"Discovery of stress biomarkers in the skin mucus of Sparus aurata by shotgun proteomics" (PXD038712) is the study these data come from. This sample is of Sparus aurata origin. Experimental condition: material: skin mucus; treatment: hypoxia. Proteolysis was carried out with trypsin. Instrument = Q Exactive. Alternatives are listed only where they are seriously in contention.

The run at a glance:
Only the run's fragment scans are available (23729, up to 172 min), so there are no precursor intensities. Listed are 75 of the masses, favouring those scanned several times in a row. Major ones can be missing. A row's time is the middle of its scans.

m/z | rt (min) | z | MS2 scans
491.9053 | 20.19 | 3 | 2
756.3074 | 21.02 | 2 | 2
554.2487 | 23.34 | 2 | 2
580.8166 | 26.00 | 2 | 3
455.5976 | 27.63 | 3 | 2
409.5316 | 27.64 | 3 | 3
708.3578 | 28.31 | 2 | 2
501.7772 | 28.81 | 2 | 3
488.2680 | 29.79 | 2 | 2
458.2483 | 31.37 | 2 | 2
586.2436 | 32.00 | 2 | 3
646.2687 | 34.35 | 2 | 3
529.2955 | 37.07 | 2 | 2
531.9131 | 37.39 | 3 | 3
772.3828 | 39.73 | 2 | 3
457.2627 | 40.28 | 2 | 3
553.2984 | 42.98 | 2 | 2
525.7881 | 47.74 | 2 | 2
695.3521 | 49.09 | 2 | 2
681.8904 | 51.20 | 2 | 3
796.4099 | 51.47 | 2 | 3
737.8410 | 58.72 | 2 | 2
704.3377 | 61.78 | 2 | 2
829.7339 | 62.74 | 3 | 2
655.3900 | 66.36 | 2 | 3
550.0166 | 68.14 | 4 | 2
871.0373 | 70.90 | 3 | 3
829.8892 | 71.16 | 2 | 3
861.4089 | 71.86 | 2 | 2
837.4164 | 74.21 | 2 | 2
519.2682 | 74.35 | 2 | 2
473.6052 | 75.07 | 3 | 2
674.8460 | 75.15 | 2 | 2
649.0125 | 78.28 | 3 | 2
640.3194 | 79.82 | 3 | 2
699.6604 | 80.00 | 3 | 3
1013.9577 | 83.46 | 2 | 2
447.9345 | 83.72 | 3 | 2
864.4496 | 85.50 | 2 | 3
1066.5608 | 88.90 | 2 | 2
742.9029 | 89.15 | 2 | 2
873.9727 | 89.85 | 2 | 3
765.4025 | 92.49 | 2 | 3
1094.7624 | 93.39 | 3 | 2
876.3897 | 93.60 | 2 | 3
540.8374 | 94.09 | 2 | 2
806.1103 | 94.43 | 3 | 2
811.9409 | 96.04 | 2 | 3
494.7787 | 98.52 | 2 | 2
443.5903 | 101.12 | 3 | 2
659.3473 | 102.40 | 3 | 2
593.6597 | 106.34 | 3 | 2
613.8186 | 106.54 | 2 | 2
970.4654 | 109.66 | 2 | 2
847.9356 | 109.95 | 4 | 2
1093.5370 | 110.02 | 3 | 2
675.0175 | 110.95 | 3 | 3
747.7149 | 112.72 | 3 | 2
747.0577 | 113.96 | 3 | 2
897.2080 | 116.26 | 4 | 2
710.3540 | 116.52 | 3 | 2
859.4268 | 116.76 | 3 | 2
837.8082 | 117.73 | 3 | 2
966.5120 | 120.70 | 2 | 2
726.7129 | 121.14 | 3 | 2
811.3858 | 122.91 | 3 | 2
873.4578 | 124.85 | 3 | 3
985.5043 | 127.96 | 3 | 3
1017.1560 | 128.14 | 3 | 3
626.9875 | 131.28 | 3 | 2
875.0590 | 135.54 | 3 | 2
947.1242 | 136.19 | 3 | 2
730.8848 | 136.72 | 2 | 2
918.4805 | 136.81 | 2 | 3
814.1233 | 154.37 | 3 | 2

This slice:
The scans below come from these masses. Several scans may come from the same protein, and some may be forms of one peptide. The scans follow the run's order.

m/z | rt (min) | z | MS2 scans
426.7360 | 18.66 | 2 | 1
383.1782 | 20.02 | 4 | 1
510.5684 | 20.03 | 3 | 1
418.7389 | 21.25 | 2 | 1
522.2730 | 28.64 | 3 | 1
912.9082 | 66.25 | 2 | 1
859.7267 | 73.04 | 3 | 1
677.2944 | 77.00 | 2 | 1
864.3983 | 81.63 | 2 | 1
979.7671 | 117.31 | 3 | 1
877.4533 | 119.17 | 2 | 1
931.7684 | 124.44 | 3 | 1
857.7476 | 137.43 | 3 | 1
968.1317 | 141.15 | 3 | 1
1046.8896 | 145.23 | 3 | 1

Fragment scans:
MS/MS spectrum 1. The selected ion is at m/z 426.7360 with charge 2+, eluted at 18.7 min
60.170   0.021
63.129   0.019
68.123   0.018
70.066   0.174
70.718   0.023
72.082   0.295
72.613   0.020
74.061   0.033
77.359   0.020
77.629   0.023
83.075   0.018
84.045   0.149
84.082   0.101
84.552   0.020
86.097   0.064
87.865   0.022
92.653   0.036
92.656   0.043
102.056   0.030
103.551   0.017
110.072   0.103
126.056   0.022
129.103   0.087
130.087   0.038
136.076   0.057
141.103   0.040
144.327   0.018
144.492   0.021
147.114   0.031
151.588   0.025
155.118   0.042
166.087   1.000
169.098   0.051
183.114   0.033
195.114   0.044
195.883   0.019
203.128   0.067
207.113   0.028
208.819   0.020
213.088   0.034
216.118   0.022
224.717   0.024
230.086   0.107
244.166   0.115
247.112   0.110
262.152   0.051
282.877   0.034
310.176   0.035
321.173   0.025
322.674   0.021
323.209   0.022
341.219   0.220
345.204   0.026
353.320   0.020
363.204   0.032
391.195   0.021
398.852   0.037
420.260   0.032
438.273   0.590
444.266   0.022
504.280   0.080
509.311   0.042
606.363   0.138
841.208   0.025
Proposed peptide: VM(+15.99)PAPPPK
Match probability: 0.99
Competing matches: none in contention
Annotation:
P immonium 70.07
V immonium 72.08
K-NH3 immonium 84.08
y1-H2O+ 129.10
y1-NH3+ 130.09
y1+ 147.11
b2-CH4SO+ 183.11
y2+ 244.17
b2+ 247.11
y3-H2O+ 323.21
y3+ 341.22
internal PAPP 363.20
y4-H2O+ 420.26
y4+ 438.27
y5+ 509.31
y6+ 606.36

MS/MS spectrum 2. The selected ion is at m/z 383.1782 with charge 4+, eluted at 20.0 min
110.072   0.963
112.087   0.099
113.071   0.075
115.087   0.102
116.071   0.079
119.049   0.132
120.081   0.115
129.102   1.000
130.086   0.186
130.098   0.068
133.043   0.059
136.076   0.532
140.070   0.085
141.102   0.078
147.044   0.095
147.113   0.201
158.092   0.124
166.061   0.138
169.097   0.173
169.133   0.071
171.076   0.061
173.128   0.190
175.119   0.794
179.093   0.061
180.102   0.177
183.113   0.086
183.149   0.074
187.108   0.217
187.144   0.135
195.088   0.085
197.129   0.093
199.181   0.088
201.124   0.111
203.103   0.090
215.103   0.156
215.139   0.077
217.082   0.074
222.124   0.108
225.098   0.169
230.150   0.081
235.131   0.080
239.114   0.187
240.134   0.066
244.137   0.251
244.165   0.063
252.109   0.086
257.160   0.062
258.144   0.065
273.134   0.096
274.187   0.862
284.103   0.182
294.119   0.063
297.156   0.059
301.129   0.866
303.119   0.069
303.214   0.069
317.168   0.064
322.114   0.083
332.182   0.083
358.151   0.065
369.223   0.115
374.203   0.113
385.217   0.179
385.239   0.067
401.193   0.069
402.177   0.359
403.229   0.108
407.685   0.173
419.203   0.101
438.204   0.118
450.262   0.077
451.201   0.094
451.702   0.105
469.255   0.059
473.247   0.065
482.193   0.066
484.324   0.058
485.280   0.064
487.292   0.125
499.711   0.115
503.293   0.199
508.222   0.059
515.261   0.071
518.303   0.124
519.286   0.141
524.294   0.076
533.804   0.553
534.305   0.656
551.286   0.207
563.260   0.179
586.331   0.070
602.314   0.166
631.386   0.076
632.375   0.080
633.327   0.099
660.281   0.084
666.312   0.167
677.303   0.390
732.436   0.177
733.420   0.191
Proposed peptide: YHTINSHNC(+57.02)EVR
Match probability: 0.99
Competing matches: none in contention
Annotation:
H immonium 110.07
R-NH3 immonium 112.09
C(cam) immonium 133.04
Y immonium 136.08
y1-NH3+ 158.09
y1+ 175.12
y2-NH3+ 257.16
a2+ 273.13
y2+ 274.19
b2+ 301.13
y3-H2O+ 385.22
b3+ 402.18
y3+ 403.23
y6++ 407.69
y7++ 451.20
y7++ iso1 451.70
y8-NH3++ 499.71
y8++ 508.22
b4+ 515.26
y4+ 563.26
y5-NH3+ 660.28
y5+ 677.30

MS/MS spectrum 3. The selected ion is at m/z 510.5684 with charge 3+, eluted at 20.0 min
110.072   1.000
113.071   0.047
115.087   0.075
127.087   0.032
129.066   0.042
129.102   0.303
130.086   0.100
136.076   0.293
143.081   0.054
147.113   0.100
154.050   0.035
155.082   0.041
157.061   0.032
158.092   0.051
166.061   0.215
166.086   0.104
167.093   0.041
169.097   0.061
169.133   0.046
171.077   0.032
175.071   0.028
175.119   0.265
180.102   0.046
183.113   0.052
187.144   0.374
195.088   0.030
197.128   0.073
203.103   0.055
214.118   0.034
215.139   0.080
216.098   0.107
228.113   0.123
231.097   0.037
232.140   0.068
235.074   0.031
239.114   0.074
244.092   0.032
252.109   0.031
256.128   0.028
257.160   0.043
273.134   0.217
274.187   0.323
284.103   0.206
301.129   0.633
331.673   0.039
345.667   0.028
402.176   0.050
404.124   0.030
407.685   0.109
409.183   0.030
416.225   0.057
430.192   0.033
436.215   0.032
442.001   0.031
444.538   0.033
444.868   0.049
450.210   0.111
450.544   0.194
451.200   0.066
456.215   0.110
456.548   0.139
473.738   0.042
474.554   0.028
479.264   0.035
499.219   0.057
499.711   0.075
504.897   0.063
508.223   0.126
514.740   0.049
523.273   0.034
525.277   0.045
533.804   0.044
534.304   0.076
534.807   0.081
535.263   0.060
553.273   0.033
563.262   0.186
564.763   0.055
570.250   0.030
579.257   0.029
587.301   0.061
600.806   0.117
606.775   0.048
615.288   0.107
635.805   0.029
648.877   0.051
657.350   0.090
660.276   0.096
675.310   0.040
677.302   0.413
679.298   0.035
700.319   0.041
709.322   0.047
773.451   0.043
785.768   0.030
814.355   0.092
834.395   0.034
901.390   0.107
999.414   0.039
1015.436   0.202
The same neutral mass as scan 2, at another charge and at about the same time. Recurring here: that scan's b3+, y1+, y2+, y4+, y5+, y6++, y7++ and y8++.
Proposed peptide: YHTINSHNC(+57.02)EVR
Match probability: 0.99
Competing matches: none in contention
Annotation:
H immonium 110.07
Y immonium 136.08
y1-NH3+ 158.09
y1+ 175.12
internal TI-CO 187.14
internal TI-H2O 197.13
internal TI 215.14
internal HT 239.11
internal HN 252.11
y2-NH3+ 257.16
a2+ 273.13
y2+ 274.19
b2+ 301.13
b3+ 402.18
internal NC(+57.02)E 404.12
y6++ 407.69
y7++ 451.20
y11+++ 456.22
y11+++ iso1 456.55
y8-H2O++ 499.22
y8-NH3++ 499.71
precursor-NH3+++ 504.90
y8++ 508.22
y4+ 563.26
y9++ 564.76
y10-NH3++ 606.78
y10++ 615.29
y5-NH3+ 660.28
y11-NH3++ 675.31
y5+ 677.30
y6+ 814.36
y7+ 901.39
y8+ 1015.44

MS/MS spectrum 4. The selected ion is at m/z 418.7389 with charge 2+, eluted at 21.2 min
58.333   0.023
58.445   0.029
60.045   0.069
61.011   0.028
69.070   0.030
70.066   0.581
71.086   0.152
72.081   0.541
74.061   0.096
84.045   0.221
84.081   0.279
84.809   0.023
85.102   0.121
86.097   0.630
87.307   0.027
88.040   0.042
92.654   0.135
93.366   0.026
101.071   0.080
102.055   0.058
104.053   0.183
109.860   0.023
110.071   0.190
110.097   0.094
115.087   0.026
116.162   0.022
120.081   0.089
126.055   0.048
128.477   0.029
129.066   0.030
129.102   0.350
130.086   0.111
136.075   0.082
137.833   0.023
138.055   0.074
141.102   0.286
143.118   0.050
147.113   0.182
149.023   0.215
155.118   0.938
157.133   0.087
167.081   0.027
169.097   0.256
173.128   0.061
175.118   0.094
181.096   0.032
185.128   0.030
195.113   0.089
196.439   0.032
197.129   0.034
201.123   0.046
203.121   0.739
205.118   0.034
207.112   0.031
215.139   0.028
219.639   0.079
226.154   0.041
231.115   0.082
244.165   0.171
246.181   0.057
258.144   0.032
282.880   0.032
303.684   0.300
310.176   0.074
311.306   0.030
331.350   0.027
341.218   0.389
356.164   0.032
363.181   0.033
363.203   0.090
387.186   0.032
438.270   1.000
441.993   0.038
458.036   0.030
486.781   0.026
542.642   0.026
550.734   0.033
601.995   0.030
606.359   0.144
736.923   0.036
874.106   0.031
Compared with scan 1, this peptide measures about 15.99 Da lighter. Shared peaks include scan 1's y1+, y2+, y3+, y4+ and y6+. Shifted by that mass: scan 1's b2+ to 231.12.
Proposed peptide: VMPAPPPK
Match probability: 0.98
Competing matches: none in contention
Annotation:
P immonium 70.07
V immonium 72.08
K-NH3 immonium 84.08
M immonium 104.05
y1-H2O+ 129.10
y1-NH3+ 130.09
internal PA-CO 141.10
y1+ 147.11
internal PA 169.10
internal PP 195.11
a2+ 203.12
y4++ 219.64
y2-H2O+ 226.15
b2+ 231.12
y2+ 244.17
y6++ 303.68
y3+ 341.22
internal PAPP 363.20
y4+ 438.27
y6+ 606.36

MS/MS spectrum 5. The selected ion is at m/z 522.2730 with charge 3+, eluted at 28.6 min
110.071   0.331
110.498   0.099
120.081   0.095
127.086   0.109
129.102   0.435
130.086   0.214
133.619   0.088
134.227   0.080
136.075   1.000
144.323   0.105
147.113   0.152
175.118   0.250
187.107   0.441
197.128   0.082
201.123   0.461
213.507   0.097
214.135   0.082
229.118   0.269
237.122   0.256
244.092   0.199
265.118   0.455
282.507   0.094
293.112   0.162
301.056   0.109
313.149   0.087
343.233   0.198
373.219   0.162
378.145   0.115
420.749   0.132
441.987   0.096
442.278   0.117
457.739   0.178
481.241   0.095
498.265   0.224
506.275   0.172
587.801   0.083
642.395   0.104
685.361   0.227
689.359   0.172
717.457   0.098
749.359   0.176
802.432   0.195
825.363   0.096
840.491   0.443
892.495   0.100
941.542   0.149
Proposed peptide: VEMTYTPTNGKPVK
Match probability: 0.90
Competing matches: none in contention
Annotation:
y1-H2O+ 129.10
y1-NH3+ 130.09
Y immonium 136.08
y1+ 147.11
a2+ 201.12
b2+ 229.12
internal PTN 313.15
y3+ 343.23
y8++ 420.75
internal PTNGK 498.27
y6+ 642.40
y8+ 840.49
y9+ 941.54

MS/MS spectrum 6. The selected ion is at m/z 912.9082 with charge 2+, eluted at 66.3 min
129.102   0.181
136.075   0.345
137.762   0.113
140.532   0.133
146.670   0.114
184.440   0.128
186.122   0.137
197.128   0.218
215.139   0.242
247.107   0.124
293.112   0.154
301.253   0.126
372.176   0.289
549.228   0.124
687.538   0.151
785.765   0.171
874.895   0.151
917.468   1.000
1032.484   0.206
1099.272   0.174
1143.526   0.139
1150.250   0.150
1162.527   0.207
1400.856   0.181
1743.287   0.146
Proposed peptide: ELEYEEDPGSLSETAR
Match probability: 0.60
Competing matches: anything else, 0.40
Annotation:
Y immonium 136.08
a2+ 215.14
internal EY 293.11
b3+ 372.18
y9+ 917.47
y10+ 1032.48
y11-H2O+ 1143.53

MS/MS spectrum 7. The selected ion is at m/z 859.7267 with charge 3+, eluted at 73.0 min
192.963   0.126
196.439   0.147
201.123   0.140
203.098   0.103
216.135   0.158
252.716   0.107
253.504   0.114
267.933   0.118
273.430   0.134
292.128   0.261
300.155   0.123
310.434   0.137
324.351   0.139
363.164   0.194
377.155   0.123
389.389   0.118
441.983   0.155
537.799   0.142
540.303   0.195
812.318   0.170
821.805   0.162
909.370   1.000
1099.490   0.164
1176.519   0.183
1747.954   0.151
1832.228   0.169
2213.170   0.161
Proposed peptide: TVPITEVEGDEETPAVPSSESSC(+57.02)R via the M+1 peak
Match probability: 0.60
Competing matches: anything else, 0.40
Annotation:
b2+ 201.12
internal PITEV 540.30
y7+ 812.32
y8+ 909.37
y11+ 1176.52

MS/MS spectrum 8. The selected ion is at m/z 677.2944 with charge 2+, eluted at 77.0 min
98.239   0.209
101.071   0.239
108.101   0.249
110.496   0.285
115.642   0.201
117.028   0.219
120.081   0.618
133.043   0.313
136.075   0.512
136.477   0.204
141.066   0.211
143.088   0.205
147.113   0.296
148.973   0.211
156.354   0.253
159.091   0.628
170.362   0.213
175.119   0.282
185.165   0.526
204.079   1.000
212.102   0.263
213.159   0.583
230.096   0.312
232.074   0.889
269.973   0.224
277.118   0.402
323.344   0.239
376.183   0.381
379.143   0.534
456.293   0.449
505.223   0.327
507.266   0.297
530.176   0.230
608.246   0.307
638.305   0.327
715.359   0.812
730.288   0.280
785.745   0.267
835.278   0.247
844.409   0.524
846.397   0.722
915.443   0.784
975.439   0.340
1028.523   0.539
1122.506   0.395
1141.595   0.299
Proposed peptide: C(+57.02)AFEMPLENDK
Match probability: 0.99
Competing matches: none in contention
Annotation:
F immonium 120.08
a1+ 133.04
y1+ 147.11
a2+ 204.08
b2+ 232.07
y3+ 376.18
b3+ 379.14
y4+ 505.22
y6+ 715.36
y7+ 846.40
y8+ 975.44
y9+ 1122.51
Further peaks fit a co-eluting peptide: LVILANNC(+57.02)PALR (2+, m/z 677.39): y1+ 175.12, b2+ 213.16, y4+ 456.29, y7+ 844.41, y8+ 915.44, y9+ 1028.52

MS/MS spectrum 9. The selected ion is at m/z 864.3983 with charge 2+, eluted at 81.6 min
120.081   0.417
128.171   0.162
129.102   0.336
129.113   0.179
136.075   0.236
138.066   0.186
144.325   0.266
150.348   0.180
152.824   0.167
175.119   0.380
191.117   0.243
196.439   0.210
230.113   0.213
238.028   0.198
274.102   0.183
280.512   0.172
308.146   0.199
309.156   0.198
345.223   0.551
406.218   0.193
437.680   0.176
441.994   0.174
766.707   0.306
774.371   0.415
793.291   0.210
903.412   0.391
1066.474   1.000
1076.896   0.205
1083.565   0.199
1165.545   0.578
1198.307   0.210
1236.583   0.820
Proposed peptide: AFDSAAVYENEADLGR
Match probability: 0.90
Competing matches: none in contention
Annotation:
F immonium 120.08
R immonium 129.11
Y immonium 136.08
y1+ 175.12
a2+ 191.12
internal SAA 230.11
internal DSA 274.10
y3+ 345.22
y7+ 774.37
y8+ 903.41
y9+ 1066.47
y10+ 1165.55
y11+ 1236.58

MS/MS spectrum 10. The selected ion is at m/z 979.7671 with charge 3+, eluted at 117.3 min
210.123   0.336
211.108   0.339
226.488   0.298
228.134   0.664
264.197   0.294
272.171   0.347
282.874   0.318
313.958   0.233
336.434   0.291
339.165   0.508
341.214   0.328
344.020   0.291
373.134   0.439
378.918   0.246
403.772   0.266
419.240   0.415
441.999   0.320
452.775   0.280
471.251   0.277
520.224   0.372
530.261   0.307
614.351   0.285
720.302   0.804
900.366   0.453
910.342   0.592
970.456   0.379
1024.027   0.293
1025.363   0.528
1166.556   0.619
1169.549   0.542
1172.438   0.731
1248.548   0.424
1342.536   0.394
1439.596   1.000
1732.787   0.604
Proposed peptide: ADGEVDGQQVAVIDTPGLFDTC(+57.02)EDEEK
Match probability: 0.90
Competing matches: none in contention
Annotation:
b4+ 373.13
y4+ 520.22
internal PGLFD 530.26
y12++ 720.30
b9+ 900.37
y7+ 910.34
y8+ 1025.36
b12+ 1169.55
y9+ 1172.44
y11+ 1342.54
y12+ 1439.60

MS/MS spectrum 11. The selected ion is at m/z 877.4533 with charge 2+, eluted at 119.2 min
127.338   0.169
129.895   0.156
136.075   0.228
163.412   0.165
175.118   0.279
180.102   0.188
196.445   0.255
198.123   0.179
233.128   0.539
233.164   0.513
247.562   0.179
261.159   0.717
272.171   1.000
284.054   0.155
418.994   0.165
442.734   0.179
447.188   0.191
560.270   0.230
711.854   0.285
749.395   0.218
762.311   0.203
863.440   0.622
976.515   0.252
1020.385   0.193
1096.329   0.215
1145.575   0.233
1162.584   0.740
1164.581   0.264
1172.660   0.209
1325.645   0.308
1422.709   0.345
Proposed peptide: LFAPYGEINTC(+57.02)SLLR
Match probability: 0.99
Competing matches: none in contention
Annotation:
Y immonium 136.08
y1+ 175.12
a2+ 233.16
b2+ 261.16
internal PYGE 447.19
internal PYGEI 560.27
y12++ 711.85
y6+ 749.40
y7+ 863.44
y8+ 976.52
y10+ 1162.58
y11+ 1325.65
y12+ 1422.71

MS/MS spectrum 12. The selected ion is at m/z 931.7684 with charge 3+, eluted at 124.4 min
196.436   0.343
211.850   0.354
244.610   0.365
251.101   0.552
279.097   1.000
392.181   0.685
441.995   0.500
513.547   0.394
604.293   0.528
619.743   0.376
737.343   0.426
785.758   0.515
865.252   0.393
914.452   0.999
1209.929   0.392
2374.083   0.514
Proposed peptide: DYLAC(+57.02)STDLQEVLQQDPNVQEAEK
Match probability: 0.60
Competing matches: anything else, 0.40
Annotation:
a2+ 251.10
b2+ 279.10
b3+ 392.18
y5+ 604.29
y8+ 914.45

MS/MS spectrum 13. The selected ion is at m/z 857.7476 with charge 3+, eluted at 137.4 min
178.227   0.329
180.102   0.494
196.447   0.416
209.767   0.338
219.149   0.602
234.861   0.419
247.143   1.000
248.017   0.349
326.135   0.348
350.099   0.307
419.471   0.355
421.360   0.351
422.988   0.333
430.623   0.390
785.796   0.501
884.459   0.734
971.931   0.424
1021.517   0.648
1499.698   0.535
Proposed peptide: VFVGNLSATC(+57.02)SADDLHGLFSTFGR
Match probability: 0.60
Competing matches: anything else, 0.40
Annotation:
a2+ 219.15
b2+ 247.14
y8+ 884.46
y9+ 1021.52

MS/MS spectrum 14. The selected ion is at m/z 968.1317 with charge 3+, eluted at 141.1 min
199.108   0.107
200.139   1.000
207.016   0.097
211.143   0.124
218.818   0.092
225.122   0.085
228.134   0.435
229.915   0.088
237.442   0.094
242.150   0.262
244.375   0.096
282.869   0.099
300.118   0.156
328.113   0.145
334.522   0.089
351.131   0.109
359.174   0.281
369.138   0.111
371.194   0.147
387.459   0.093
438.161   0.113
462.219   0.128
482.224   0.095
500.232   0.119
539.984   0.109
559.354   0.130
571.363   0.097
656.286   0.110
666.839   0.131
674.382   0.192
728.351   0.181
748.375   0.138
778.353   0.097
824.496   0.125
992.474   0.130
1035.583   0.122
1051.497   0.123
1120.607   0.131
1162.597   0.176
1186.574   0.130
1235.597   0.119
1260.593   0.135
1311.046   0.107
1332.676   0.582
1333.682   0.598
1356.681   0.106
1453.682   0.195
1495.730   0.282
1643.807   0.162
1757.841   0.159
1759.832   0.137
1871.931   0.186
Proposed peptide: NLMSSPDSSIIDFYPDDFAIDLNGKK
Match probability: 0.90
Competing matches: none in contention
Annotation:
a2+ 200.14
b2+ 228.13
internal SPD 300.12
internal PDD 328.11
b3+ 359.17
internal PDSSI 500.23
y5+ 559.35
y12++ 666.84
y6+ 674.38
y13++ 748.38
y10+ 1120.61
y12+ 1332.68
y12+ iso1 1333.68
y13+ 1495.73
y15+ 1757.84

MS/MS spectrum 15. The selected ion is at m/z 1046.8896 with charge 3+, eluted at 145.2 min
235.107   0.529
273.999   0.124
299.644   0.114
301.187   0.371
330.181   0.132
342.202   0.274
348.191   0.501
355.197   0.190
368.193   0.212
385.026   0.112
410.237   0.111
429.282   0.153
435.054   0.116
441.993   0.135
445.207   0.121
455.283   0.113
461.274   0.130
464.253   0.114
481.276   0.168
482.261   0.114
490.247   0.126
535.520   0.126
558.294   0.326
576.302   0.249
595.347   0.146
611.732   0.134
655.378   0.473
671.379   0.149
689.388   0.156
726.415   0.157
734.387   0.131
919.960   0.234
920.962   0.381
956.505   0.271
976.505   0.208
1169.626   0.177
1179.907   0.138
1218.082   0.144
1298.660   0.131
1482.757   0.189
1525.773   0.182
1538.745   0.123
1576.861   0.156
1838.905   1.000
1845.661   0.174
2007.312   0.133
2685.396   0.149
Proposed peptide: SFLLDLLNATVIPSEVQENVTEAPEKPGK
Match probability: 0.99
Competing matches: none in contention
Annotation:
b2+ 235.11
y3+ 301.19
b3-H2O+ 330.18
internal LLD 342.20
b3+ 348.19
y7-NH3++ 355.20
y4+ 429.28
internal LLDL 455.28
b4+ 461.27
b5-H2O+ 558.29
b5+ 576.30
y6+ 655.38
b6-H2O+ 671.38
b6+ 689.39
y7+ 726.42
y17++ 919.96
y9+ 956.51
y18++ 976.51
y11+ 1169.63
y12+ 1298.66
y14+ 1525.77
y17+ 1838.91

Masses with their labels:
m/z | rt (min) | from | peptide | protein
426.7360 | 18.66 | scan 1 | VM(+15.99)PAPPPK | EIF4B
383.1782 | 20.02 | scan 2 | YHTINSHNC(+57.02)EVR | HNRNPA1L2
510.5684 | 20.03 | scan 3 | YHTINSHNC(+57.02)EVR | HNRNPA1L2
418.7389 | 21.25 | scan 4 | VMPAPPPK | EIF4B
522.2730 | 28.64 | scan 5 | VEMTYTPTNGKPVK | IDH1
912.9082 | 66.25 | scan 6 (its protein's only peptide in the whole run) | ELEYEEDPGSLSETAR (uncertain) | USP19, if the peptide is right (rests on one peptide)
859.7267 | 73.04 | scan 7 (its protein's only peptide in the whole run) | TVPITEVEGDEETPAVPSSESSC(+57.02)R via the M+1 peak (uncertain) | SPAG1, if the peptide is right (rests on one peptide)
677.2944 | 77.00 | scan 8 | C(+57.02)AFEMPLENDK | VAPB
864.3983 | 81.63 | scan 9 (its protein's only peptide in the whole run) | AFDSAAVYENEADLGR | Zgc:101765 (A0A671TMT1) (rests on one peptide)
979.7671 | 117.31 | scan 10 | ADGEVDGQQVAVIDTPGLFDTC(+57.02)EDEEK | GTPase IMAP family member 9-like (A0A671X384)
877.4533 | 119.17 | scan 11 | LFAPYGEINTC(+57.02)SLLR | RNA-binding protein 14 (A0A671VI61)
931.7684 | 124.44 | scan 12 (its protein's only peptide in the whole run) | DYLAC(+57.02)STDLQEVLQQDPNVQEAEK (uncertain) | SPAG1, if the peptide is right (rests on one peptide)
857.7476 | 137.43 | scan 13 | VFVGNLSATC(+57.02)SADDLHGLFSTFGR (uncertain) | RNA-binding protein 14 (A0A671VI61), if the peptide is right
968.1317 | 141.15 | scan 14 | NLMSSPDSSIIDFYPDDFAIDLNGKK | XRN2
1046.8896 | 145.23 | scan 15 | SFLLDLLNATVIPSEVQENVTEAPEKPGK | RNA helicase (A0A671TVN7)